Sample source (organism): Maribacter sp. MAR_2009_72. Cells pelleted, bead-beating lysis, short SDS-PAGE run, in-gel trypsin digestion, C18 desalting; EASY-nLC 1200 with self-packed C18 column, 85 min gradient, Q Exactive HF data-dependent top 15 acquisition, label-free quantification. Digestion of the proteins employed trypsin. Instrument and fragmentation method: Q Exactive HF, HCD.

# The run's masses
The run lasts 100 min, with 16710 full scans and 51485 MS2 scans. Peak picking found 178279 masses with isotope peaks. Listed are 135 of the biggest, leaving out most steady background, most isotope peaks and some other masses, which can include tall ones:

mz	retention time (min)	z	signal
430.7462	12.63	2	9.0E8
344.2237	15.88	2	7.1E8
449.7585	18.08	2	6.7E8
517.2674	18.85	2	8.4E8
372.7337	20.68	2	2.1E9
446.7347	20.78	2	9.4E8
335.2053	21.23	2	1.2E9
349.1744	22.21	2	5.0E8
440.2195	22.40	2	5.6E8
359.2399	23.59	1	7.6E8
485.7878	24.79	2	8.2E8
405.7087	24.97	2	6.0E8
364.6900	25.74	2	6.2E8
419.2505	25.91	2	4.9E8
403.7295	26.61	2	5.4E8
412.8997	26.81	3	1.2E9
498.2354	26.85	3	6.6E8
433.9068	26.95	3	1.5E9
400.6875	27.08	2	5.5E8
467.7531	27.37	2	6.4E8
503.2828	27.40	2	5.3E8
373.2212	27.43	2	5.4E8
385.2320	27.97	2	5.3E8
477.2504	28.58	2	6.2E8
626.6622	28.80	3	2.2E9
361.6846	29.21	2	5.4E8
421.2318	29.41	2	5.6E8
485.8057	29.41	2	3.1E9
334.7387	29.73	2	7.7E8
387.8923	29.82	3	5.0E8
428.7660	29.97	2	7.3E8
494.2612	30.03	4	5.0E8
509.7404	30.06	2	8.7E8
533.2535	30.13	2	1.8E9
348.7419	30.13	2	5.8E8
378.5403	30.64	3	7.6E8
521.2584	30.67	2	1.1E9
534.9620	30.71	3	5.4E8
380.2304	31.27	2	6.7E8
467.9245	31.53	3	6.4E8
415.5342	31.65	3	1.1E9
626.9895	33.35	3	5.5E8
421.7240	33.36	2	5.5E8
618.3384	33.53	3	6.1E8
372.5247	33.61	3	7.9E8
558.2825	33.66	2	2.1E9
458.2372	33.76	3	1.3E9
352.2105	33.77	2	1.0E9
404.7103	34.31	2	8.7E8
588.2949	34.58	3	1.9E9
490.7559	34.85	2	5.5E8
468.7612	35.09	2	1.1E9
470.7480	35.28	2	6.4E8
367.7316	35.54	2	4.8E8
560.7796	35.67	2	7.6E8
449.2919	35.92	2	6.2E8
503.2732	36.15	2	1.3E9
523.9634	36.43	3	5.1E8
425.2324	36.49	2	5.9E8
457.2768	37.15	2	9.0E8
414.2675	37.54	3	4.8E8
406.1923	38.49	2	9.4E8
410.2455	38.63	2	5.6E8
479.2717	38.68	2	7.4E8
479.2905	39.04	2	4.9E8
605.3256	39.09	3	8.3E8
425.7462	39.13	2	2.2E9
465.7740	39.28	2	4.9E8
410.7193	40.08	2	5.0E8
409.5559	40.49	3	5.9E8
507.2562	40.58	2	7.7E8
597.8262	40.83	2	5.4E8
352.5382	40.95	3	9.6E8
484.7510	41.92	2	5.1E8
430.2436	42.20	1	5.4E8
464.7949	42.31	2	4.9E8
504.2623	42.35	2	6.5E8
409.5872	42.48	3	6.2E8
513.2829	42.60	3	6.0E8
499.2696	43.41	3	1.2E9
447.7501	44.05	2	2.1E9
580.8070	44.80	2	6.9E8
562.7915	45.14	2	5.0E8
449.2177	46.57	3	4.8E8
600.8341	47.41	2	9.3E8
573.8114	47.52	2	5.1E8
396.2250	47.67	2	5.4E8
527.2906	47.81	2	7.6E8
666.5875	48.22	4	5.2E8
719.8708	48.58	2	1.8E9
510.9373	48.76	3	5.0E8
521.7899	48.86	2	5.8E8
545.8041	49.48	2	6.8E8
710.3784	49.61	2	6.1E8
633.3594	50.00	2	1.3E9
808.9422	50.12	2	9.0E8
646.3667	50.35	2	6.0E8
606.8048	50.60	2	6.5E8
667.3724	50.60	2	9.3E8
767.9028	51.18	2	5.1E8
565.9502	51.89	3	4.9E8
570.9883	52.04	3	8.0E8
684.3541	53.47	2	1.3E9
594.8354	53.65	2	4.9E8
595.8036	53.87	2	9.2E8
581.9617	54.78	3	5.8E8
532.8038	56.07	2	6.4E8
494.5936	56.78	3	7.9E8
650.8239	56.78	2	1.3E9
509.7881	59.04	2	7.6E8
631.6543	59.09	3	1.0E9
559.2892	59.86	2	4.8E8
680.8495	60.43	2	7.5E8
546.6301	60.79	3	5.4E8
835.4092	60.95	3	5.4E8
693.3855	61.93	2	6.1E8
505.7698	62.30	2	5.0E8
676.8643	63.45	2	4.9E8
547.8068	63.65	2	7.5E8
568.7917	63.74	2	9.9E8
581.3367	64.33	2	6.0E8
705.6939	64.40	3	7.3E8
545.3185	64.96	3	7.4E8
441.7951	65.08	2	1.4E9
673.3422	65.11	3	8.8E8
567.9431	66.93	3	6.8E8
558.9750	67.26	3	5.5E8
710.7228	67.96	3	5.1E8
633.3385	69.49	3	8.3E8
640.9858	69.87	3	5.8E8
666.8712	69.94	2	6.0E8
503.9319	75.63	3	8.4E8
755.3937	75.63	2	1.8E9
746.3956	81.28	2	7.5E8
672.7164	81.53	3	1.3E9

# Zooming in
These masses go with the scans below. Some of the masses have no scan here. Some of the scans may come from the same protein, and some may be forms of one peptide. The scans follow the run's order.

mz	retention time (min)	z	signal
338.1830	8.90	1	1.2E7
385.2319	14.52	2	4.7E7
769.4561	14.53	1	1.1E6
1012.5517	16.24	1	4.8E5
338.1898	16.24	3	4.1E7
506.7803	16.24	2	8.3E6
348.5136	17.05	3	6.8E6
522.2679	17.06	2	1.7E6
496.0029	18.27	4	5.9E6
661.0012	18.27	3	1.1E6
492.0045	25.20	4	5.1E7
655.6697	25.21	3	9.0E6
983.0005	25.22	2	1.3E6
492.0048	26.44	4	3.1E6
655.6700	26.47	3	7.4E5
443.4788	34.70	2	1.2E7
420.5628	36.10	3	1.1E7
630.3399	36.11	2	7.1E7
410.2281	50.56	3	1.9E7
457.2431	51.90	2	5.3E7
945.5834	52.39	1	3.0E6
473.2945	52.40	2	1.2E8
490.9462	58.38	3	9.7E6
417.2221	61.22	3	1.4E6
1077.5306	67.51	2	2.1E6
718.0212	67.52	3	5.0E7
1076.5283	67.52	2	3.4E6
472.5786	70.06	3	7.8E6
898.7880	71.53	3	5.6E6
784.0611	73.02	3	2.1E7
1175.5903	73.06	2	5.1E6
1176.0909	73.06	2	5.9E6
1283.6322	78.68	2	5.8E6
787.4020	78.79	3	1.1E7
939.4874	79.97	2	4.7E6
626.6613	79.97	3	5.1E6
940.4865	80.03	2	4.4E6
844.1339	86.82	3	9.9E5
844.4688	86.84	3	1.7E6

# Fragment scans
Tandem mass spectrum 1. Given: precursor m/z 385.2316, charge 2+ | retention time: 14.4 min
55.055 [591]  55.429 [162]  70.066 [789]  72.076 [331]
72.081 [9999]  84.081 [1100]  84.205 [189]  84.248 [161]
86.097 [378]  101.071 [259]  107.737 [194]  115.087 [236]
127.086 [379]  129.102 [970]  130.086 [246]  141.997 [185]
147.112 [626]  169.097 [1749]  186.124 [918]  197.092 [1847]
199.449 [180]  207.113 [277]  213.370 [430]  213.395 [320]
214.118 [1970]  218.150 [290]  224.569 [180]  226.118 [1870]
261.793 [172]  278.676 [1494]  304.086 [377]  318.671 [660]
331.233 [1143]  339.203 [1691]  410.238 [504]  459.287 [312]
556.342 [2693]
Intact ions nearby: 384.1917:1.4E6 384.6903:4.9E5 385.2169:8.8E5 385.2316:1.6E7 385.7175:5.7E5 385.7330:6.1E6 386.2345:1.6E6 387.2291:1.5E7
Suggested sequence: VNPQIAK
Match confidence: confident
Not ruled out: none
Annotated peaks:
m/z 70.07: Imm-P
m/z 72.08: Imm-V
m/z 84.08: Imm-K-17
m/z 86.10: Imm-L/I
m/z 101.07: Imm-Q
m/z 129.10: y1-18
m/z 130.09: y1-17
m/z 147.11: y1
m/z 186.12: a2
m/z 197.09: b2-17
m/z 214.12: b2
m/z 218.15: y2
m/z 226.12: int. PQ
m/z 278.68: y5(2+)
m/z 331.23: y3
m/z 339.20: int. PQI
m/z 410.24: int. PQIA
m/z 459.29: y4
m/z 556.34: y5

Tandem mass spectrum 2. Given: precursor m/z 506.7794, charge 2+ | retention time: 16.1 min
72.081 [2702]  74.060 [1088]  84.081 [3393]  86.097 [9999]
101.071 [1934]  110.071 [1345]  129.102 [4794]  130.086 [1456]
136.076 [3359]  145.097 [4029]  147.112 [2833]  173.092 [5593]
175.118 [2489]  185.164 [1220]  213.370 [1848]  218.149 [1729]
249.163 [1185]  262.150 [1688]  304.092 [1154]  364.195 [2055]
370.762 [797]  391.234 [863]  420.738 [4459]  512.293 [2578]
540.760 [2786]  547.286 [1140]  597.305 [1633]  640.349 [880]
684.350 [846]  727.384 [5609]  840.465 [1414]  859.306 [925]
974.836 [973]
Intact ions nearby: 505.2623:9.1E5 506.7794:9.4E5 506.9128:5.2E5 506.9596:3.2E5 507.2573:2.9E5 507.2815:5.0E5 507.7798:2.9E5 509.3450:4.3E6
Suggested sequence: TAISQHLSR
Match confidence: confident
Not ruled out: none
Annotated peaks:
m/z 74.06: a1
m/z 86.10: Imm-L/I
m/z 101.07: Imm-Q
m/z 110.07: Imm-H
m/z 145.10: a2
m/z 173.09: b2
m/z 175.12: y1
m/z 262.15: y2
m/z 364.20: y6(2+)
m/z 420.74: y7(2+)
m/z 512.29: y4
m/z 640.35: y5
m/z 727.38: y6
m/z 840.47: y7

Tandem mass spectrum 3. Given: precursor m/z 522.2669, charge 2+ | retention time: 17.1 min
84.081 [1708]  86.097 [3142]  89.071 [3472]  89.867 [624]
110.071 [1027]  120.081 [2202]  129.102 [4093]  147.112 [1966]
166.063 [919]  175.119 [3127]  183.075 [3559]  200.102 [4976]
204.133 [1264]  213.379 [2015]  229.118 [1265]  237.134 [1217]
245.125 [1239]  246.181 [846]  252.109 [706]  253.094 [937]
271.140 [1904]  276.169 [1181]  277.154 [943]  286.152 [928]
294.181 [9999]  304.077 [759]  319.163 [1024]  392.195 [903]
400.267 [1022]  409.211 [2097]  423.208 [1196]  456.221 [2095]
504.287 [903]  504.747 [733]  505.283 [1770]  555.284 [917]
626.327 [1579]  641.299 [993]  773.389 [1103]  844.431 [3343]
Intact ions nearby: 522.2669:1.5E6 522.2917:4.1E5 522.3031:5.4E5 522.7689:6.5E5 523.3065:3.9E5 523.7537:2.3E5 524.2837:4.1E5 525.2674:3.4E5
Suggested sequence: AQAFAVHDGK
Match confidence: confident
Not ruled out: none
Annotated peaks:
m/z 84.08: Imm-K-17
m/z 110.07: Imm-H
m/z 120.08: Imm-F
m/z 129.10: y1-18
m/z 147.11: y1
m/z 183.08: b2-17
m/z 200.10: b2
m/z 204.13: y2
m/z 271.14: b3
m/z 319.16: y3
m/z 456.22: y4
m/z 555.28: y5
m/z 626.33: y6
m/z 773.39: y7
m/z 844.43: y8

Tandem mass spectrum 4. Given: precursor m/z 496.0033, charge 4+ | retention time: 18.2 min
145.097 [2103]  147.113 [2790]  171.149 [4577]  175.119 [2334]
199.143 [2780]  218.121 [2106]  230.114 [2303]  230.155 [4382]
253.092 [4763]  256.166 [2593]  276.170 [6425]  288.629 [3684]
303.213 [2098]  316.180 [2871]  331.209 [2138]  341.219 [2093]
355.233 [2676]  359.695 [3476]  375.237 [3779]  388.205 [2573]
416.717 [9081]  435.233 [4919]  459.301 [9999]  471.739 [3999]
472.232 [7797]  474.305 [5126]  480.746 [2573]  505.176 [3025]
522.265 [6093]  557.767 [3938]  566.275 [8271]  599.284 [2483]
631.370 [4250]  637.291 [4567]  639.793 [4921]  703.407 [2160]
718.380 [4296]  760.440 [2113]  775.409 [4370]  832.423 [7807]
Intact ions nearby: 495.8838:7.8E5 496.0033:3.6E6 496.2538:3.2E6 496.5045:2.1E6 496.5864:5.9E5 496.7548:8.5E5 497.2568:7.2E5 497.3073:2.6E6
Suggested sequence: FKVVTQM(ox)GNQGGSGDGVRK
Match confidence: confident
Not ruled out: none
Annotated peaks:
m/z 147.11: y1
m/z 171.15: int. VV-28
m/z 199.14: int. VV
m/z 230.11: int. TQ
m/z 230.16: y4(2+)
m/z 276.17: b2
m/z 303.21: y2
m/z 316.18: y6(2+)
m/z 359.70: y7(2+)
m/z 375.24: b3
m/z 388.21: y8(2+)
m/z 416.72: y9(2+)
m/z 459.30: y4
m/z 471.74: y10-18(2+)
m/z 472.23: y10-17(2+)
m/z 474.31: b4
m/z 480.75: y10(2+)
m/z 557.77: y12-17(2+)
m/z 566.28: y12(2+)
m/z 639.79: y13(2+)
m/z 703.41: b6
m/z 718.38: y7
m/z 775.41: y8
m/z 832.42: y9

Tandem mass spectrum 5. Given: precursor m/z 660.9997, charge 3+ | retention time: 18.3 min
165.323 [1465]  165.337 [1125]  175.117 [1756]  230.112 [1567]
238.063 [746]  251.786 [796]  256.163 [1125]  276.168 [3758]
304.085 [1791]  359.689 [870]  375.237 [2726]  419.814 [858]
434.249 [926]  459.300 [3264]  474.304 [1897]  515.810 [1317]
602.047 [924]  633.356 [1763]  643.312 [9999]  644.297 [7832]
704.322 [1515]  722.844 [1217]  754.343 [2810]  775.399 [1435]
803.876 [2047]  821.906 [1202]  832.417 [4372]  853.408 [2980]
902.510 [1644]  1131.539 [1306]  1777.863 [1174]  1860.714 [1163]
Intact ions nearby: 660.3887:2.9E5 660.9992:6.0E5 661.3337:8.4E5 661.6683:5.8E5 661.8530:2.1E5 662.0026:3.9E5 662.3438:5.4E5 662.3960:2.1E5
Same neutral mass as scan 4, in a different charge state and at about the same time. The peaks in common include that scan's b2, b3, b4, y4, y7(2+), y8 and y9.
Suggested sequence: FKVVTQM(ox)GNQGGSGDGVRK
Match confidence: fairly confident
Not ruled out: none
Annotated peaks:
m/z 276.17: b2
m/z 359.69: y7(2+)
m/z 375.24: b3
m/z 459.30: y4
m/z 474.30: b4
m/z 754.34: y15(2+)
m/z 775.40: y8
m/z 803.88: y16(2+)
m/z 832.42: y9
m/z 853.41: y17(2+)
m/z 1131.54: y12

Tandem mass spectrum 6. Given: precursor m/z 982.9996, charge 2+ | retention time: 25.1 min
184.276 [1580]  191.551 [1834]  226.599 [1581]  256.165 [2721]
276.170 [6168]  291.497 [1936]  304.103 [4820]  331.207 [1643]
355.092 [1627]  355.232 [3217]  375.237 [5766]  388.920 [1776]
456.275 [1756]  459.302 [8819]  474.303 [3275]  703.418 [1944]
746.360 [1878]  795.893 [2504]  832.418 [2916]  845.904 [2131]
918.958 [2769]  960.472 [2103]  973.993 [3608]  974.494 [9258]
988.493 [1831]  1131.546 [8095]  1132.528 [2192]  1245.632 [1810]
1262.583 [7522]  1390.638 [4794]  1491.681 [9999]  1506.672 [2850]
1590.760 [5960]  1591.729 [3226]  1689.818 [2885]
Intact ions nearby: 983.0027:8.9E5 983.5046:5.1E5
Against scan 5, the neutral mass is about 15.99 Da lighter. Recurring here: that scan's b2, b3, b4, y4, y9 and y12. Shifted by that mass, divided by the ion's charge: that scan's y15(2+) to 746.36, y16(2+) to 795.89.
Suggested sequence: FKVVTQMGNQGGSGDGVRK
Match confidence: confident
Not ruled out: none
Annotated peaks:
m/z 276.17: b2
m/z 375.24: b3
m/z 459.30: y4
m/z 474.30: b4
m/z 703.42: b6
m/z 746.36: y15(2+)
m/z 795.89: y16(2+)
m/z 832.42: y9
m/z 960.47: y10
m/z 973.99: prec-18(2+)
m/z 974.49: prec-17(2+)
m/z 988.49: b9-17
m/z 1131.55: y12
m/z 1262.58: y13
m/z 1390.64: y14
m/z 1491.68: y15
m/z 1506.67: b15
m/z 1590.76: y16
m/z 1689.82: y17

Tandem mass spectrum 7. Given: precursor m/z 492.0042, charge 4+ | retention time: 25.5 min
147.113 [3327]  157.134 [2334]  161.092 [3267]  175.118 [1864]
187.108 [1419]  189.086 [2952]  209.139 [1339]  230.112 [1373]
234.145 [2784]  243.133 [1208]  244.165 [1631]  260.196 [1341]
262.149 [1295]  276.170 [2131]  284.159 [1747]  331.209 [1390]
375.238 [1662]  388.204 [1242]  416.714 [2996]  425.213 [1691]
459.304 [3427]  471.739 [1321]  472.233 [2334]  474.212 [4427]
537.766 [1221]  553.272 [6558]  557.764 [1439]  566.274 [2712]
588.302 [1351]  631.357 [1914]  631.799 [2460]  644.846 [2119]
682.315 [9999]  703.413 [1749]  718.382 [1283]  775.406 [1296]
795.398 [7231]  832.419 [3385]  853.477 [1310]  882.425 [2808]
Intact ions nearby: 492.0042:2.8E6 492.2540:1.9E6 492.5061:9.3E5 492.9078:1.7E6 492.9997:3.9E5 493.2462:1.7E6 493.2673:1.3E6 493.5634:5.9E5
The same neutral mass as scan 6, at another charge and at about the same time. Shared peaks include that scan's b2, b3, b6, y4 and y9.
Suggested sequence: FKVVTQMGNQGGSGDGVRK
Match confidence: confident
Not ruled out: none
Annotated peaks:
m/z 147.11: y1
m/z 276.17: b2
m/z 375.24: b3
m/z 388.20: y8(2+)
m/z 416.71: y9(2+)
m/z 459.30: y4
m/z 471.74: y10-18(2+)
m/z 472.23: y10-17(2+)
m/z 537.77: y11(2+)
m/z 557.76: y12-17(2+)
m/z 566.27: y12(2+)
m/z 631.36: y6
m/z 631.80: y13(2+)
m/z 703.41: b6
m/z 718.38: y7
m/z 775.41: y8
m/z 832.42: y9

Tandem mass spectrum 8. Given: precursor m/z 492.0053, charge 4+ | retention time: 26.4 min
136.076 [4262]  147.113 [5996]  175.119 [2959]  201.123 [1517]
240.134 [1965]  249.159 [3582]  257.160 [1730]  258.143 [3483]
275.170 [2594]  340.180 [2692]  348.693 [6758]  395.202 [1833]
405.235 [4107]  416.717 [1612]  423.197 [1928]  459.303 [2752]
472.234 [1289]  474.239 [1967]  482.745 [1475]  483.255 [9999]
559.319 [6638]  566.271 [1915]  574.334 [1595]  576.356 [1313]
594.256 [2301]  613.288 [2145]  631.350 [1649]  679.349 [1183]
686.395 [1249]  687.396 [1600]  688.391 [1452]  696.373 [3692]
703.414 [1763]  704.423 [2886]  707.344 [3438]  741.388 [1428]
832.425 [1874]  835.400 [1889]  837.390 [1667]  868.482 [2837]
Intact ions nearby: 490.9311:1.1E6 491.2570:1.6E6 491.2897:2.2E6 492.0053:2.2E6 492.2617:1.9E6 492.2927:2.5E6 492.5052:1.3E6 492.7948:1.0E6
Same precursor as scan 7. Recurring here: scan 7's b6, y1, y4, y6, y9, y9(2+) and y12(2+).
Suggested sequence: FKVVTQMGNQGGSGDGVRK
Match confidence: fairly confident
Not ruled out: none
Annotated peaks:
m/z 147.11: y1
m/z 240.13: y7(3+)
m/z 416.72: y9(2+)
m/z 459.30: y4
m/z 472.23: y10-17(2+)
m/z 566.27: y12(2+)
m/z 574.33: y5
m/z 631.35: y6
m/z 686.40: b6-17
m/z 703.41: b6
m/z 832.43: y9

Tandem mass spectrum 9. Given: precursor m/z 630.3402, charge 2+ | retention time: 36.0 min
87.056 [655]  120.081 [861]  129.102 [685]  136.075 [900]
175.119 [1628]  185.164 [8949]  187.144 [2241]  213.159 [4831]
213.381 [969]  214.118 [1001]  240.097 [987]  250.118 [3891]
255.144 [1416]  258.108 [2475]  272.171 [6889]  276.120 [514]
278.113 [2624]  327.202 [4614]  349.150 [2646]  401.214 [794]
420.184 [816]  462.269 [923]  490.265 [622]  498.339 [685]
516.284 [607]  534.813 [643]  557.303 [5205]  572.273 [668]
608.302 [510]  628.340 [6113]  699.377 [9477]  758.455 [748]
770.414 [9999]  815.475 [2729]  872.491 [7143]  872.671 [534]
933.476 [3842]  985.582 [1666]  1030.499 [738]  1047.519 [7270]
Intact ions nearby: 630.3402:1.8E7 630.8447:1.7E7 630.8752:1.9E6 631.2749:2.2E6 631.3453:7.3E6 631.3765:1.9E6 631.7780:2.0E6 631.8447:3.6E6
Suggested sequence: LVNYAAAGVEPR
Match confidence: confident
Not ruled out: none
Annotated peaks:
m/z 87.06: Imm-N
m/z 136.08: Imm-Y
m/z 175.12: y1
m/z 185.16: a2
m/z 213.16: b2
m/z 214.12: int. VN
m/z 250.12: int. NY-28
m/z 255.14: y2-17
m/z 272.17: y2
m/z 278.11: int. NY
m/z 327.20: b3
m/z 349.15: int. NYA
m/z 401.21: y3
m/z 420.18: int. NYAA
m/z 462.27: a4
m/z 490.27: b4
m/z 557.30: y5
m/z 628.34: y6
m/z 699.38: y7
m/z 770.41: y8
m/z 933.48: y9
m/z 1030.50: y10-17
m/z 1047.52: y10
Looks chimeric with: SSTLGGSANVVIR/2 at m/z 630.85, with b3 276.12, y7 758.46, y8 815.48, y9 872.49, y10 985.58

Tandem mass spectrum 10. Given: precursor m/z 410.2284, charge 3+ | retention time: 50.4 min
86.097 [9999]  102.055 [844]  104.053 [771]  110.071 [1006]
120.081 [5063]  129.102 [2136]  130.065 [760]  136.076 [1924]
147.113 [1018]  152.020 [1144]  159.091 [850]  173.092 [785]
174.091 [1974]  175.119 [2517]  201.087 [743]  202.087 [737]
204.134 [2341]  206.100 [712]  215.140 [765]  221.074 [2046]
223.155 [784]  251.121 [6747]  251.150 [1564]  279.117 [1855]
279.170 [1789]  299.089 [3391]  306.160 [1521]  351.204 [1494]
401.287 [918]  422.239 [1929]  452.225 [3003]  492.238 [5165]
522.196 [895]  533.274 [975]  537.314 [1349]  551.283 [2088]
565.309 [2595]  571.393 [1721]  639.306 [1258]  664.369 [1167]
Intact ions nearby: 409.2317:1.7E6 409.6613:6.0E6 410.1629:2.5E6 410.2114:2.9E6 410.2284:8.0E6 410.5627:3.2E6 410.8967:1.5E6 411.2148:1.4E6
Suggested sequence: HLSGGILEAFGK
Match confidence: confident
Not ruled out: none
Protein: Nicotinate-nucleotide adenylyltransferase (SAMN05192545_1847, A0ABY0UH91, Maribacter dokdonensis)
Annotated peaks:
m/z 86.10: Imm-L/I
m/z 102.06: Imm-E
m/z 110.07: Imm-H
m/z 120.08: Imm-F
m/z 129.10: y1-18
m/z 147.11: y1
m/z 173.09: int. EA-28
m/z 201.09: int. EA
m/z 204.13: y2
m/z 223.16: a2
m/z 251.15: b2
m/z 351.20: y3
m/z 422.24: y4
m/z 452.23: b5
m/z 533.27: y5-18
m/z 537.31: a6
m/z 551.28: y5
m/z 565.31: b6
m/z 664.37: y6

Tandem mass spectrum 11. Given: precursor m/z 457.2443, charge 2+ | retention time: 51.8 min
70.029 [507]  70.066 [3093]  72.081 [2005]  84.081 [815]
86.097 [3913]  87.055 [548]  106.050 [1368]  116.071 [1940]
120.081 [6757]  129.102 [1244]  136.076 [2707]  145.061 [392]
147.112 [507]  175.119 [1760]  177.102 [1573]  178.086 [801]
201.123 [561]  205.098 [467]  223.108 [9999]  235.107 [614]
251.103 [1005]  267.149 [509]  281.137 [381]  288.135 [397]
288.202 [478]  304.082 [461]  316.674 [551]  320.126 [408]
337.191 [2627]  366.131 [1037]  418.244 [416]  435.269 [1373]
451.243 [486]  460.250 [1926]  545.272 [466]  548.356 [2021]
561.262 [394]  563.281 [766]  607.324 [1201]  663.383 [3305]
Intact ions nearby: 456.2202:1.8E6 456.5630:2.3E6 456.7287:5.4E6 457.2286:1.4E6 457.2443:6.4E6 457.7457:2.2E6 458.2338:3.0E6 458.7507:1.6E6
Suggested sequence: SYDIFIR
Match confidence: confident
Not ruled out: none
Protein: Nicotinate-nucleotide adenylyltransferase (SAMN05192545_1847, A0ABY0UH91, Maribacter dokdonensis)
Annotated peaks:
m/z 86.10: Imm-L/I
m/z 120.08: Imm-F
m/z 136.08: Imm-Y
m/z 175.12: y1
m/z 223.11: a2
m/z 251.10: b2
m/z 288.20: y2
m/z 366.13: b3
m/z 418.24: y3-17
m/z 435.27: y3
m/z 548.36: y4
m/z 663.38: y5

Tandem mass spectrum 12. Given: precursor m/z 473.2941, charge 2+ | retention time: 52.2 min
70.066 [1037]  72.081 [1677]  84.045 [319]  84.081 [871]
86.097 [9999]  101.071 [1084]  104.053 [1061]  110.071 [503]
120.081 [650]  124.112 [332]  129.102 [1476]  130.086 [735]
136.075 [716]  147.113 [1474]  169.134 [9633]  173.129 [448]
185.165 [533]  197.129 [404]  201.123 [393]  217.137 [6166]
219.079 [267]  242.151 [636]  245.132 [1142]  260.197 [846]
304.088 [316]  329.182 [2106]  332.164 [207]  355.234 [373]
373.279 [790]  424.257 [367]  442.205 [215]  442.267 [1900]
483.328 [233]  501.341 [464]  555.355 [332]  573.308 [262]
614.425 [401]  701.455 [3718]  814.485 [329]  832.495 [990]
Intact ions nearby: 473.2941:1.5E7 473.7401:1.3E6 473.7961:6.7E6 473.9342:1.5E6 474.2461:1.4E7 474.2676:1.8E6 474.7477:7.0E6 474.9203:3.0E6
Suggested sequence: LMSLQLIK
Match confidence: confident
Not ruled out: none
Protein: Nicotinate-nucleotide adenylyltransferase (SAMN05192545_1847, A0ABY0UH91, Maribacter dokdonensis)
Annotated peaks:
m/z 84.05: Imm-Q-17
m/z 84.08: Imm-K-17
m/z 86.10: Imm-L/I
m/z 101.07: Imm-Q
m/z 104.05: Imm-M
m/z 129.10: y1-18
m/z 130.09: y1-17
m/z 147.11: y1
m/z 173.13: int. SL-28
m/z 201.12: int. SL
m/z 217.14: a2
m/z 219.08: int. MS
m/z 242.15: int. LQ
m/z 245.13: b2
m/z 260.20: y2
m/z 329.18: int. SLQ
m/z 332.16: b3
m/z 355.23: int. LQL
m/z 373.28: y3
m/z 442.27: int. SLQL
m/z 483.33: y4-18
m/z 501.34: y4
m/z 573.31: b5
m/z 614.43: y5
m/z 701.46: y6
m/z 814.49: y7-18
m/z 832.50: y7

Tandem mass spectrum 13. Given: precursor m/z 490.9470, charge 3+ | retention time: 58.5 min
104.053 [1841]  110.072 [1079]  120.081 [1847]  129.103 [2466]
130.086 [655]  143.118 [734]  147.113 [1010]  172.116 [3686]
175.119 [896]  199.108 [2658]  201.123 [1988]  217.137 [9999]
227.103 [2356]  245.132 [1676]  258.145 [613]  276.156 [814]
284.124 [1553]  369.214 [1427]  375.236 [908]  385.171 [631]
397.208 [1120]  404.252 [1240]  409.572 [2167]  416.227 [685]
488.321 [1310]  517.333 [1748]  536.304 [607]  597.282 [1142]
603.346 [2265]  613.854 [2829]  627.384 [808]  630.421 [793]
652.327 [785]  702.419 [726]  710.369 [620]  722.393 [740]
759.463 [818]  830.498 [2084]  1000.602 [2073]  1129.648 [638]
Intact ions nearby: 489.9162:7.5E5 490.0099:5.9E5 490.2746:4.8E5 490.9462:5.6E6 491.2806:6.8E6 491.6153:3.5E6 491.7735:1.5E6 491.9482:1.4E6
Suggested sequence: MLPEGIAEIIKEK
Match confidence: confident
Not ruled out: none
Protein: Nicotinate-nucleotide adenylyltransferase (SAMN05192545_1847, A0ABY0UH91, Maribacter dokdonensis) (or a close relative)
Annotated peaks:
m/z 104.05: Imm-M
m/z 129.10: y1-18
m/z 130.09: y1-17
m/z 147.11: y1
m/z 199.11: int. PE-28
m/z 217.14: a2
m/z 227.10: int. PE
m/z 245.13: b2
m/z 258.15: y2-18
m/z 276.16: y2
m/z 284.12: int. PEG
m/z 397.21: int. LPEG
m/z 404.25: y3
m/z 409.57: y11(3+)
m/z 517.33: y4
m/z 613.85: y11(2+)
m/z 630.42: y5
m/z 759.46: y6
m/z 830.50: y7
m/z 1000.60: y9
m/z 1129.65: y10

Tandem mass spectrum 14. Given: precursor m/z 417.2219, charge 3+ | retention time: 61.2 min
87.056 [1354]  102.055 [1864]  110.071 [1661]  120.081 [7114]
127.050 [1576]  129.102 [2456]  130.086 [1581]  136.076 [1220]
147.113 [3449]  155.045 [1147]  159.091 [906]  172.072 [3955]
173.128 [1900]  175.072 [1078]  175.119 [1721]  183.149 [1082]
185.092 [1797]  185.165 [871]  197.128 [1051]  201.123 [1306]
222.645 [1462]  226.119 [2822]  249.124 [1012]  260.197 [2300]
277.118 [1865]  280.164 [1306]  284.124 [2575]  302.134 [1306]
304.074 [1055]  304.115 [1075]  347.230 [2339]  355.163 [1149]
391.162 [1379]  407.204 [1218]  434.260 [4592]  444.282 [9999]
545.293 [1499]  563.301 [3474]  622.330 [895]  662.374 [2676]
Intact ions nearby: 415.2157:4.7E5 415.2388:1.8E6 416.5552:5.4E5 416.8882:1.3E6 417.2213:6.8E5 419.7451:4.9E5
Suggested sequence: DSVFENIPSIK at M+1
Match confidence: confident
Not ruled out: none
Protein: Nicotinate-nucleotide adenylyltransferase (SAMN05192545_1847, A0ABY0UH91, Maribacter dokdonensis)
Annotated peaks:
m/z 87.06: Imm-N
m/z 102.06: Imm-E
m/z 120.08: Imm-F
m/z 129.10: y1-18
m/z 130.09: y1-17
m/z 147.11: y1
m/z 175.07: a2
m/z 222.65: y4(2+)
m/z 260.20: y2
m/z 284.12: b3-18
m/z 302.13: b3
m/z 347.23: y3
m/z 391.16: int. FEN
m/z 444.28: y4

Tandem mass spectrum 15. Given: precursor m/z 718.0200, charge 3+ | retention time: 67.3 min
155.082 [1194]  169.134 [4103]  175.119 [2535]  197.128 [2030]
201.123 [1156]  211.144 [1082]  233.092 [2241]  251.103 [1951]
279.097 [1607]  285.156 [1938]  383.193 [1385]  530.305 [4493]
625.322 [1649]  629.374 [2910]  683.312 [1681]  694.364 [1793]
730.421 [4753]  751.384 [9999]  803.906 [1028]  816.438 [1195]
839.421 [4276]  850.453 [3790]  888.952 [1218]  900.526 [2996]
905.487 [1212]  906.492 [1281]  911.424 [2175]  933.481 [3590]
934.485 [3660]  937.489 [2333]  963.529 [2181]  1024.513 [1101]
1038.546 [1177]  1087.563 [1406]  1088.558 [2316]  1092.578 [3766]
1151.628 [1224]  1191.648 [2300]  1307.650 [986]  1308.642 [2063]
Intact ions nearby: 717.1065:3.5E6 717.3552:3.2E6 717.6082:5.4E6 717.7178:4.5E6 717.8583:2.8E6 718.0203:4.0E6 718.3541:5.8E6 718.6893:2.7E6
Suggested sequence: YDPVADNWVELVGYGGNKR
Match confidence: confident
Not ruled out: none
Annotated peaks:
m/z 169.13: int. PV-28
m/z 175.12: y1
m/z 197.13: int. PV
m/z 251.10: a2
m/z 279.10: b2
m/z 383.19: int. DPVA
m/z 625.32: y17(3+)
m/z 683.31: int. PVADNW
m/z 694.36: y6
m/z 751.38: y7
m/z 803.91: y14(2+)
m/z 839.42: y15(2+)
m/z 850.45: y8
m/z 888.95: y16(2+)
m/z 937.49: y17(2+)
m/z 963.53: y9
m/z 1092.58: y10
m/z 1191.65: y11

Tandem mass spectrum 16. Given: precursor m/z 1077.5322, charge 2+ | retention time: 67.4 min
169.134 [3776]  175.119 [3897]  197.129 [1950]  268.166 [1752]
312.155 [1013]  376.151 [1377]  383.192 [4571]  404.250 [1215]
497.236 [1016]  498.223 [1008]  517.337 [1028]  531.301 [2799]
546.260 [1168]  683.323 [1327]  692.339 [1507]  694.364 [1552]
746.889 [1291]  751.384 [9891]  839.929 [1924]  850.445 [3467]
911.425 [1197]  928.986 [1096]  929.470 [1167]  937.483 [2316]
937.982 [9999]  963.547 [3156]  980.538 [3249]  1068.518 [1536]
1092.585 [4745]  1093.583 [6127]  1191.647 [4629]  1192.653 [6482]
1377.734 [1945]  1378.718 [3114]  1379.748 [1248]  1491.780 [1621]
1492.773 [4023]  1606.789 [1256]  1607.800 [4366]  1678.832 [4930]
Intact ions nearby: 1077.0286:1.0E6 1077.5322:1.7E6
Suggested sequence: YDPVADNWVELVGYGGNKR at M+2
Match confidence: leaning
Not ruled out: YDPVADN(deam)WVELVGYGGNKR at M+1 (doubtful)
A deamidated peptide is hard to tell from a heavier isotope of the unmodified one.
Annotated peaks, assuming the first:
m/z 175.12: y1
m/z 268.17: int. PVA
m/z 312.16: int. DPV
m/z 376.15: b3
m/z 383.19: int. DPVA
m/z 497.24: int. PVADN
m/z 531.30: y5
m/z 546.26: b5
m/z 694.36: y6
m/z 751.38: y7
m/z 850.45: y8
m/z 928.99: y17-17(2+)
m/z 937.48: y17(2+)
m/z 937.98: y17(2+) M+1
m/z 963.55: y9
m/z 1092.59: y10
m/z 1093.58: y10 M+1
m/z 1191.65: y11
m/z 1192.65: y11 M+1
m/z 1377.73: y12
m/z 1491.78: y13
m/z 1492.77: y13 M+1
m/z 1606.79: y14
m/z 1607.80: y14 M+1

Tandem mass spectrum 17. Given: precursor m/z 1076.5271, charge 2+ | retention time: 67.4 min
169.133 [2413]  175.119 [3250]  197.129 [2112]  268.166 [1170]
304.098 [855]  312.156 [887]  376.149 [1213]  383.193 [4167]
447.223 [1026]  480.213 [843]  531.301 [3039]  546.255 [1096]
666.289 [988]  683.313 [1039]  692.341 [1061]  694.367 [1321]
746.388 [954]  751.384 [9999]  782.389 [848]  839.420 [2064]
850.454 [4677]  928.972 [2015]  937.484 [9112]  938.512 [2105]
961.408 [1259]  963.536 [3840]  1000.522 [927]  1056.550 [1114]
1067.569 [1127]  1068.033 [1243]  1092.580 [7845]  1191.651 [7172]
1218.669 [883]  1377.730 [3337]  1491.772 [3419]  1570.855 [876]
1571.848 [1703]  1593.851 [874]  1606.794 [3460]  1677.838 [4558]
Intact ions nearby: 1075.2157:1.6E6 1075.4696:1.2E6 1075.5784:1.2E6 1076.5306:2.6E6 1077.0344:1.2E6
Same neutral mass as scan 15, at another charge and at about the same time. Recurring here: that scan's y6, y7, y8, y9, y10, y11, y15(2+) and y17(2+).
Suggested sequence: YDPVADNWVELVGYGGNKR
Match confidence: confident
Not ruled out: none
Annotated peaks:
m/z 169.13: int. PV-28
m/z 175.12: y1
m/z 197.13: int. PV
m/z 268.17: int. PVA
m/z 312.16: int. DPV
m/z 376.15: b3
m/z 383.19: int. DPVA
m/z 531.30: y5
m/z 546.26: b5
m/z 683.31: int. PVADNW
m/z 694.37: y6
m/z 746.39: y13(2+)
m/z 751.38: y7
m/z 839.42: y15(2+)
m/z 850.45: y8
m/z 928.97: y17-17(2+)
m/z 937.48: y17(2+)
m/z 961.41: b8
m/z 963.54: y9
m/z 1092.58: y10
m/z 1191.65: y11
m/z 1377.73: y12
m/z 1491.77: y13
m/z 1606.79: y14
m/z 1677.84: y15

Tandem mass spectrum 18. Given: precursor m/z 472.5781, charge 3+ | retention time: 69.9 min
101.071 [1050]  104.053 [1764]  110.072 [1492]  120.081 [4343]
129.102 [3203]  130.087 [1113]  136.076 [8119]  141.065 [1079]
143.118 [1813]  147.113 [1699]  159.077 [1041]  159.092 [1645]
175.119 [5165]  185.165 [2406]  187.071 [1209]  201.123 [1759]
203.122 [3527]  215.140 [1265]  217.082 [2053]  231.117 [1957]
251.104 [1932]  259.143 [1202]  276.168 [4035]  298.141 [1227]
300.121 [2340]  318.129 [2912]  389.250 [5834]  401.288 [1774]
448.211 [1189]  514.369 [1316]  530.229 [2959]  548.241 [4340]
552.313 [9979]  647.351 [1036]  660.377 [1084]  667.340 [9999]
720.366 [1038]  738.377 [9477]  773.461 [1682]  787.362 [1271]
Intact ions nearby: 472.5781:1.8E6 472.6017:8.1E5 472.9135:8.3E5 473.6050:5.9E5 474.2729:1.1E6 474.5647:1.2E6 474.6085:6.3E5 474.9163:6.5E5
Suggested sequence: unknown

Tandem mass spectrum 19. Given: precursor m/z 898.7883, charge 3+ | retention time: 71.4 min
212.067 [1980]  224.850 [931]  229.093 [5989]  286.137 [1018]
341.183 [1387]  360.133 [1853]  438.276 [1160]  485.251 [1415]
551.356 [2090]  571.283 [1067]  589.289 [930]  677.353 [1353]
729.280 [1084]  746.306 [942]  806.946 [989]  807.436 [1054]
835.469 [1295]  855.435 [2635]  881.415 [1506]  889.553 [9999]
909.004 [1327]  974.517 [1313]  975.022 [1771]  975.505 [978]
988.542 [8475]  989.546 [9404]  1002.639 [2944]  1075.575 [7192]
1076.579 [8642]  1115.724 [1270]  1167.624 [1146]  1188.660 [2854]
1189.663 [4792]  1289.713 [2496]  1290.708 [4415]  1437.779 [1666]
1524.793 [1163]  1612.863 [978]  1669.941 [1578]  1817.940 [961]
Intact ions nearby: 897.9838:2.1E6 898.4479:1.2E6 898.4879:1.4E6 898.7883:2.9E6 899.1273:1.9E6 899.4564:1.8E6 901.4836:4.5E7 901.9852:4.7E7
Suggested sequence: NNMTDAVMFGPDGNNLLPAAVLYKK at M+1
Match confidence: fairly confident
Not ruled out: none
Annotated peaks:
m/z 212.07: b2-17
m/z 229.09: b2
m/z 360.13: b3
m/z 438.28: y3
m/z 551.36: y4
m/z 729.28: b7-17
m/z 746.31: b7
m/z 806.95: y15(2+)
m/z 835.47: y16(2+)
m/z 889.55: y8
m/z 909.00: y17(2+)
m/z 974.52: y18(2+)
m/z 975.02: y18(2+) M+1
m/z 1002.64: y9
m/z 1115.72: y10
m/z 1167.62: y22(2+)
m/z 1669.94: y16
Looks chimeric with: TGLSFTLSPTLSSSLGAR/2 at m/z 897.99, with y10 988.54, y11 1075.58, y12 1188.66, y13 1289.71

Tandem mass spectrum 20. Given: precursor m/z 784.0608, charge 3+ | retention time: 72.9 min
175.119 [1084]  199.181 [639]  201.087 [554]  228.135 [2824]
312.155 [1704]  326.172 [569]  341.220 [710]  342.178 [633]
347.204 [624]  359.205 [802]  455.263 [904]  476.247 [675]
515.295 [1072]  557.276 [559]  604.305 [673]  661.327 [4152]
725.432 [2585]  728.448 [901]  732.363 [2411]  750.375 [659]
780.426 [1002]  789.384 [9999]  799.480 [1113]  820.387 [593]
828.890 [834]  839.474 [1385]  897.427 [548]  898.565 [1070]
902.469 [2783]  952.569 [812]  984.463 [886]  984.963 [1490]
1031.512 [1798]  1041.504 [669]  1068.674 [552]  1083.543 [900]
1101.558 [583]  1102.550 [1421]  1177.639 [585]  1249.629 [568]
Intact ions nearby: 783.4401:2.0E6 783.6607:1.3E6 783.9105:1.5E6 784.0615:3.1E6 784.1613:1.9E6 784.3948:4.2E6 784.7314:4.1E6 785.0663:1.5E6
Suggested sequence: INLNPDIYGTFAEIGAGQETAR
Match confidence: confident
Not ruled out: none
Protein: Nicotinate-nucleotide adenylyltransferase (SAMN05192545_1847, A0ABY0UH91, Maribacter dokdonensis)
Annotated peaks:
m/z 175.12: y1
m/z 201.09: int. AE
m/z 228.14: b2
m/z 326.17: int. PDI
m/z 341.22: b3
m/z 342.18: int. NLN
m/z 347.20: y3
m/z 455.26: b4
m/z 476.25: y4
m/z 604.31: y5
m/z 661.33: y6
m/z 732.36: y7
m/z 780.43: b7
m/z 789.38: y8
m/z 902.47: y9
m/z 1031.51: y10
m/z 1083.54: b10-18
m/z 1101.56: b10
m/z 1102.55: y11
m/z 1249.63: y12

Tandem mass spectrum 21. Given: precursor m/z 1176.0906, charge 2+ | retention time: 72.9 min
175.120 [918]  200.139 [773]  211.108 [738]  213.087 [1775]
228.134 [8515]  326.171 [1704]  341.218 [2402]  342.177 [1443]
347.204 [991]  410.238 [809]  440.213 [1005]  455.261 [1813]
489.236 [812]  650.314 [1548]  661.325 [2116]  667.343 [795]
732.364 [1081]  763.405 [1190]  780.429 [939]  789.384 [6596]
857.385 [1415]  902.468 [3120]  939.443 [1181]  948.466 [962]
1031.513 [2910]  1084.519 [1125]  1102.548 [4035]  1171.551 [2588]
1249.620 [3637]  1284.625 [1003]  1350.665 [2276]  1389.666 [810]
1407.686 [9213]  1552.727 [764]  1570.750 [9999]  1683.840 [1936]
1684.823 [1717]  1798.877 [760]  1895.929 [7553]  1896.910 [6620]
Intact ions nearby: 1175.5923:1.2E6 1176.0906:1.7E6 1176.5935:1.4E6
Suggested sequence: INLNPDIYGTFAEIGAGQETAR at M+1
Match confidence: confident
Not ruled out: none
Protein: Nicotinate-nucleotide adenylyltransferase (SAMN05192545_1847, A0ABY0UH91, Maribacter dokdonensis)
Annotated peaks:
m/z 175.12: y1
m/z 200.14: a2
m/z 211.11: b2-17
m/z 213.09: int. PD
m/z 228.13: b2
m/z 326.17: int. PDI
m/z 341.22: b3
m/z 342.18: int. NLN
m/z 347.20: y3
m/z 440.21: int. LNPD
m/z 455.26: b4
m/z 489.24: int. PDIY
m/z 650.31: b6-17
m/z 661.33: y6
m/z 667.34: b6
m/z 732.36: y7
m/z 763.41: b7-17
m/z 780.43: b7
m/z 789.38: y8
m/z 902.47: y9
m/z 948.47: y18(2+)
m/z 1031.51: y10
m/z 1102.55: y11
m/z 1249.62: y12
m/z 1350.67: y13
m/z 1389.67: y14-18
m/z 1407.69: y14
m/z 1552.73: y15-18
m/z 1570.75: y15
m/z 1683.84: y16
m/z 1798.88: y17
m/z 1895.93: y18

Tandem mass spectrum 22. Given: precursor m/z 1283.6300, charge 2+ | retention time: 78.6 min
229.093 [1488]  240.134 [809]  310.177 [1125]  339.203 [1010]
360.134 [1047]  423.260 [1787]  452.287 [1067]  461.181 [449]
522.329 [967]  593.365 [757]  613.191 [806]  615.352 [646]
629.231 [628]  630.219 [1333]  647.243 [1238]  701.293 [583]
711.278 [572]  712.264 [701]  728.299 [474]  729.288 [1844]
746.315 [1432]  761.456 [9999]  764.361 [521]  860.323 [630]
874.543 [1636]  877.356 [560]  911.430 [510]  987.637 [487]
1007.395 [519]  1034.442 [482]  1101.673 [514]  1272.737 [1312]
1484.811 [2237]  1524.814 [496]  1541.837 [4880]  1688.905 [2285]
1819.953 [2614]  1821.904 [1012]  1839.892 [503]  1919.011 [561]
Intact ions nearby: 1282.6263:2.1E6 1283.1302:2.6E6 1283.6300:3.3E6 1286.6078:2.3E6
Suggested sequence: NNMTDAVMFGPDGNNLLPAAVLYK at M+1
Match confidence: fairly confident
Not ruled out: none
Annotated peaks:
m/z 229.09: b2
m/z 240.13: int. PAA
m/z 310.18: y2
m/z 339.20: int. PAAV
m/z 360.13: b3
m/z 423.26: y3
m/z 452.29: int. PAAVL
m/z 461.18: b4
m/z 522.33: y4
m/z 593.37: y5
m/z 615.35: int. PAAVLY
m/z 629.23: b6-18
m/z 630.22: b6-17
m/z 647.24: b6
m/z 728.30: b7-18
m/z 729.29: b7-17
m/z 746.32: b7
m/z 761.46: y7
m/z 860.32: b8-17
m/z 874.54: y8
m/z 877.36: b8
m/z 1007.40: b9-17
m/z 1101.67: y10
m/z 1272.74: y12
m/z 1484.81: y14
m/z 1524.81: y15-17
m/z 1541.84: y15
m/z 1688.91: y16
m/z 1819.95: y17
m/z 1919.01: y18

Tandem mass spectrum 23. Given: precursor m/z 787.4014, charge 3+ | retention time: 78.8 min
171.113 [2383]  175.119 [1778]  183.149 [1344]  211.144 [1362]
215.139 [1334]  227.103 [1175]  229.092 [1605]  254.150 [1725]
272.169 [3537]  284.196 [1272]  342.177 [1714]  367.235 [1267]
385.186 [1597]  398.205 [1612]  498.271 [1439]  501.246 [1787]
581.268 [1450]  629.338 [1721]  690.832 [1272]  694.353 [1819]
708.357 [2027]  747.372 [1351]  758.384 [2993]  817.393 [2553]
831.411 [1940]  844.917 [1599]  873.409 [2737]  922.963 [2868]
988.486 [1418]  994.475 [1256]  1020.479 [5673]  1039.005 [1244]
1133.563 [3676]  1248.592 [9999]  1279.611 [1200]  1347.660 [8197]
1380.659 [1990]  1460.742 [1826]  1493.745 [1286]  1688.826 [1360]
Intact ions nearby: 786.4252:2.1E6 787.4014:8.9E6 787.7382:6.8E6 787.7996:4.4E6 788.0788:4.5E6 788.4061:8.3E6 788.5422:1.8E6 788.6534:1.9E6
Suggested sequence: IGLTMGVNNLVDIFDEKYYR
Match confidence: confident
Not ruled out: none
Protein: Nicotinate-nucleotide adenylyltransferase (SAMN05192545_1847, A0ABY0UH91, Maribacter dokdonensis)
Annotated peaks:
m/z 171.11: b2
m/z 175.12: y1
m/z 215.14: int. LT
m/z 229.09: int. NN
m/z 284.20: b3
m/z 342.18: int. NNL
m/z 367.24: b4-18
m/z 385.19: int. GVNN
m/z 498.27: b5-18
m/z 501.25: y3
m/z 629.34: y4
m/z 758.38: y5
m/z 844.92: y13(2+)
m/z 873.41: y6
m/z 922.96: y15(2+)
m/z 988.49: y16(2+)
m/z 1020.48: y7
m/z 1039.01: y17(2+)
m/z 1133.56: y8
m/z 1248.59: y9
m/z 1347.66: y10
m/z 1460.74: y11
m/z 1688.83: y13

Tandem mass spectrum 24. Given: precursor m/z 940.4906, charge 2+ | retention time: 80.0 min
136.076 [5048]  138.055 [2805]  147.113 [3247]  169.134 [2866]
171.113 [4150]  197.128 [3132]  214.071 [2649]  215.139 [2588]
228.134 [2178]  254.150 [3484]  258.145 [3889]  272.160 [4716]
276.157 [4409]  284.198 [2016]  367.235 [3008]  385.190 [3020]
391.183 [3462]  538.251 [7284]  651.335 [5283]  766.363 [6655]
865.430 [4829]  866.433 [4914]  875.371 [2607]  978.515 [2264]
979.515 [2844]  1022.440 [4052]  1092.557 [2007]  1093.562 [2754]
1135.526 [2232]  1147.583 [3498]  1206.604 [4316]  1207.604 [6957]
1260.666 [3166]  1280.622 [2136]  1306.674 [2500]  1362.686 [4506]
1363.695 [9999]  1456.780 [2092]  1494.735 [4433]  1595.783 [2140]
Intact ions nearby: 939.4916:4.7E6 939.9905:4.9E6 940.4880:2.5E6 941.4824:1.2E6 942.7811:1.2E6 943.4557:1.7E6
Suggested sequence: IGLTMGVNNLVDIFDEK at M+2
Match confidence: fairly confident
Not ruled out: IGLTMGVN(deam)NLVDIFDEK at M+1 (doubtful)
A deamidated peptide is hard to tell from a heavier isotope of the unmodified one.
Protein: Nicotinate-nucleotide adenylyltransferase (SAMN05192545_1847, A0ABY0UH91, Maribacter dokdonensis)
Annotated peaks, assuming the first:
m/z 147.11: y1
m/z 171.11: b2
m/z 197.13: int. LT-18
m/z 215.14: int. LT
m/z 228.13: int. NL
m/z 254.15: int. GLT-18
m/z 258.15: y2-18
m/z 272.16: int. GLT
m/z 276.16: y2
m/z 284.20: b3
m/z 367.24: b4-18
m/z 391.18: y3
m/z 538.25: y4
m/z 651.34: y5
m/z 766.36: y6
m/z 865.43: y7
m/z 866.43: y7 M+1
m/z 978.52: y8
m/z 979.52: y8 M+1
m/z 1092.56: y9
m/z 1093.56: y9 M+1
m/z 1206.60: y10
m/z 1207.60: y10 M+1
m/z 1362.69: y12
m/z 1363.70: y12 M+1

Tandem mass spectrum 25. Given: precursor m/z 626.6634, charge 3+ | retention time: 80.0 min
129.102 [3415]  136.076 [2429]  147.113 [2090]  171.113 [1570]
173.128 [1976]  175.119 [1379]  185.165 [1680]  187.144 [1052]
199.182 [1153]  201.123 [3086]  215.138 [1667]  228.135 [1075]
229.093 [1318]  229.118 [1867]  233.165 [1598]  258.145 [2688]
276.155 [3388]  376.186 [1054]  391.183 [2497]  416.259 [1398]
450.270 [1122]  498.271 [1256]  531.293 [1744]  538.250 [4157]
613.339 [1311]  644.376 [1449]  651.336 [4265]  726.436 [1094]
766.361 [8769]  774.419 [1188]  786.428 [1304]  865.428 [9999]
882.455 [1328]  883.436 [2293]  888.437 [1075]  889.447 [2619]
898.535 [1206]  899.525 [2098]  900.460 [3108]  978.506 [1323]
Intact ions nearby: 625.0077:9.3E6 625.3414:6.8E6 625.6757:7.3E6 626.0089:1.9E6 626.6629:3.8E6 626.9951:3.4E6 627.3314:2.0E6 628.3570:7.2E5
Relative to scan 23, the neutral mass is about 482.21 Da lighter. Shared peaks include scan 23's b2. Shifted by that mass: that scan's y8 to 651.34 (y5 here), y9 to 766.36 (y6 here), y10 to 865.43 (y7 here), y11 to 978.51 (y8 here).
Suggested sequence: IGLTMGVNNLVDIFDEK
Match confidence: confident
Not ruled out: none
Protein: Nicotinate-nucleotide adenylyltransferase (SAMN05192545_1847, A0ABY0UH91, Maribacter dokdonensis)
Annotated peaks:
m/z 129.10: y1-18
m/z 147.11: y1
m/z 171.11: b2
m/z 187.14: int. LT-28
m/z 201.12: int. DI-28
m/z 215.14: int. LT
m/z 228.14: int. NL
m/z 229.09: int. NN
m/z 229.12: int. DI
m/z 258.15: y2-18
m/z 276.16: y2
m/z 376.19: int. DIF
m/z 391.18: y3
m/z 498.27: b5-18
m/z 538.25: y4
m/z 651.34: y5
m/z 766.36: y6
m/z 865.43: y7
m/z 882.46: b9-18
m/z 883.44: b9-17
m/z 900.46: b9
m/z 978.51: y8

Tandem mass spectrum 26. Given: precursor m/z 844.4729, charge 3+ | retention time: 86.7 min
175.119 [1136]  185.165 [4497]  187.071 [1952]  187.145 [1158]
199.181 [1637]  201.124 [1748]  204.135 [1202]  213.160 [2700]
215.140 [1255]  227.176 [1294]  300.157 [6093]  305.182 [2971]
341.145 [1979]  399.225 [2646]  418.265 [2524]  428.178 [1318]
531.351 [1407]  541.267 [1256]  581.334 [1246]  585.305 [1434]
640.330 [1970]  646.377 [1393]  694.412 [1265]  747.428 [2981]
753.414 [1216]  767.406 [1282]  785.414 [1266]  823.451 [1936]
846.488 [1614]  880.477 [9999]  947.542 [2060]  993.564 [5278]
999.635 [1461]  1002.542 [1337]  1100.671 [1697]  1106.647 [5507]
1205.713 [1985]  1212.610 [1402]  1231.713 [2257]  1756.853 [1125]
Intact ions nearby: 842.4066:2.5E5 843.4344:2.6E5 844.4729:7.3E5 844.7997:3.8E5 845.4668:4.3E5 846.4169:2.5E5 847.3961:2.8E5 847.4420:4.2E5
Suggested sequence: GELVWTVSPQDLVIIGEYLLTGK at M+1
Match confidence: fairly confident
Not ruled out: none
Annotated peaks:
m/z 185.17: int. LV-28
m/z 187.07: b2
m/z 187.15: int. LT-28
m/z 199.18: int. II-28
m/z 201.12: y4-17(2+)
m/z 204.14: y2
m/z 213.16: int. LV
m/z 215.14: int. LT
m/z 227.18: int. II
m/z 300.16: b3
m/z 305.18: y3
m/z 341.15: int. PQD
m/z 399.23: b4
m/z 418.27: y4
m/z 428.18: int. SPQD
m/z 531.35: y5
m/z 585.31: b5
m/z 694.41: y6
m/z 767.41: b7-18
m/z 785.41: b7
m/z 823.45: y7
m/z 880.48: y8
m/z 993.56: y9
m/z 1106.65: y10
m/z 1205.71: y11

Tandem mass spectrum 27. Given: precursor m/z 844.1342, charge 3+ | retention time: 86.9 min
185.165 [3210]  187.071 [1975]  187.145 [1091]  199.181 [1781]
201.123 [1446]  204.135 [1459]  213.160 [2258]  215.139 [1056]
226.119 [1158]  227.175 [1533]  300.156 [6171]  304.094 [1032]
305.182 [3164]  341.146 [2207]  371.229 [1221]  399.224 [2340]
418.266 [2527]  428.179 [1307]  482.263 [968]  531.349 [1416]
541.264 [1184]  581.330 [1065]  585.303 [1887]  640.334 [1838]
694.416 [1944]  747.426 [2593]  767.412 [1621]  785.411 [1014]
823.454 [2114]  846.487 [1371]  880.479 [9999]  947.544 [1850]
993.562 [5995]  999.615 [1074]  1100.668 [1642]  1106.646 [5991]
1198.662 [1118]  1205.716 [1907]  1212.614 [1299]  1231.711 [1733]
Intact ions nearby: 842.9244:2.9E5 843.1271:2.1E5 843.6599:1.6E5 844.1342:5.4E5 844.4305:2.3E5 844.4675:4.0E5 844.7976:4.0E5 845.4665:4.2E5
Suggested sequence: GELVWTVSPQDLVIIGEYLLTGK
Match confidence: confident
Not ruled out: none
Annotated peaks:
m/z 185.17: int. LV-28
m/z 187.07: b2
m/z 187.15: int. LT-28
m/z 199.18: int. II-28
m/z 201.12: y4-17(2+)
m/z 204.14: y2
m/z 213.16: int. LV
m/z 215.14: int. LT
m/z 226.12: int. PQ
m/z 227.18: int. II
m/z 300.16: b3
m/z 305.18: y3
m/z 341.15: int. PQD
m/z 371.23: a4
m/z 399.22: b4
m/z 418.27: y4
m/z 428.18: int. SPQD
m/z 531.35: y5
m/z 585.30: b5
m/z 694.42: y6
m/z 767.41: b7-18
m/z 823.45: y7
m/z 880.48: y8
m/z 993.56: y9
m/z 1106.65: y10
m/z 1205.72: y11

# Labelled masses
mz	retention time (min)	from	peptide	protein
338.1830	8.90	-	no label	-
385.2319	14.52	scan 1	VNPQIAK	-
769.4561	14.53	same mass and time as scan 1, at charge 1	VNPQIAK	-
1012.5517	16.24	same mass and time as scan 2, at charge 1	TAISQHLSR	-
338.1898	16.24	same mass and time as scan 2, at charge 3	TAISQHLSR	-
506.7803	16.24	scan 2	TAISQHLSR	-
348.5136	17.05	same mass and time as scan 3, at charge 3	AQAFAVHDGK	-
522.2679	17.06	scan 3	AQAFAVHDGK	-
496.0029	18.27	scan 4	FKVVTQM(ox)GNQGGSGDGVRK	-
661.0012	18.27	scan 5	FKVVTQM(ox)GNQGGSGDGVRK	-
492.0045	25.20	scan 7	FKVVTQMGNQGGSGDGVRK	-
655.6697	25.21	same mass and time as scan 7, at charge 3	FKVVTQMGNQGGSGDGVRK	-
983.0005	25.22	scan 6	FKVVTQMGNQGGSGDGVRK	-
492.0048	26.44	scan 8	FKVVTQMGNQGGSGDGVRK	-
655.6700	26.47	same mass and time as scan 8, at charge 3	FKVVTQMGNQGGSGDGVRK	-
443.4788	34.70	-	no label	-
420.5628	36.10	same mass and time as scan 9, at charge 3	LVNYAAAGVEPR	-
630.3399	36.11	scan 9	LVNYAAAGVEPR	-
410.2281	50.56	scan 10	HLSGGILEAFGK	Nicotinate-nucleotide adenylyltransferase (A0ABY0UH91)
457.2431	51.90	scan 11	SYDIFIR	Nicotinate-nucleotide adenylyltransferase (A0ABY0UH91)
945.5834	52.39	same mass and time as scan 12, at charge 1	LMSLQLIK	Nicotinate-nucleotide adenylyltransferase (A0ABY0UH91)
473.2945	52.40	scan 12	LMSLQLIK	Nicotinate-nucleotide adenylyltransferase (A0ABY0UH91)
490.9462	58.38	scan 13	MLPEGIAEIIKEK	Nicotinate-nucleotide adenylyltransferase (A0ABY0UH91) (or a close relative)
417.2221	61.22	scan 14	DSVFENIPSIK at M+1	Nicotinate-nucleotide adenylyltransferase (A0ABY0UH91)
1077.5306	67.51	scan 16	YDPVADNWVELVGYGGNKR at M+2 (uncertain)	-
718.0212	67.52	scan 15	YDPVADNWVELVGYGGNKR	-
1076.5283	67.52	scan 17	YDPVADNWVELVGYGGNKR	-
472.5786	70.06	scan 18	no label	-
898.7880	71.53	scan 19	NNMTDAVMFGPDGNNLLPAAVLYKK at M+1	-
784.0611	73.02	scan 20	INLNPDIYGTFAEIGAGQETAR	Nicotinate-nucleotide adenylyltransferase (A0ABY0UH91)
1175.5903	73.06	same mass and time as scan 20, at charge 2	INLNPDIYGTFAEIGAGQETAR	Nicotinate-nucleotide adenylyltransferase (A0ABY0UH91)
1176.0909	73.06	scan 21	INLNPDIYGTFAEIGAGQETAR at M+1	Nicotinate-nucleotide adenylyltransferase (A0ABY0UH91)
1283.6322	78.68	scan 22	NNMTDAVMFGPDGNNLLPAAVLYK at M+1	-
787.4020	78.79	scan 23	IGLTMGVNNLVDIFDEKYYR	Nicotinate-nucleotide adenylyltransferase (A0ABY0UH91)
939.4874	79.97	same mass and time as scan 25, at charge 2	IGLTMGVNNLVDIFDEK	Nicotinate-nucleotide adenylyltransferase (A0ABY0UH91)
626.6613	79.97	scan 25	IGLTMGVNNLVDIFDEK	Nicotinate-nucleotide adenylyltransferase (A0ABY0UH91)
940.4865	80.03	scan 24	IGLTMGVNNLVDIFDEK at M+2	Nicotinate-nucleotide adenylyltransferase (A0ABY0UH91)
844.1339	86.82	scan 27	GELVWTVSPQDLVIIGEYLLTGK	-
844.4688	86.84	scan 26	GELVWTVSPQDLVIIGEYLLTGK at M+1	-

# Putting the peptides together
- Scans 10, 11, 12, 13, 14, 20, 21, 23, 24 and 25: 8 peptides of Nicotinate-nucleotide adenylyltransferase (SAMN05192545_1847, A0ABY0UH91, Maribacter dokdonensis). These scans cover residues 8-18, 24-45, 221-228, 276-282, 350-381 and 459-471 of its 484 residues. 1 of the peptides could also come from a close relative.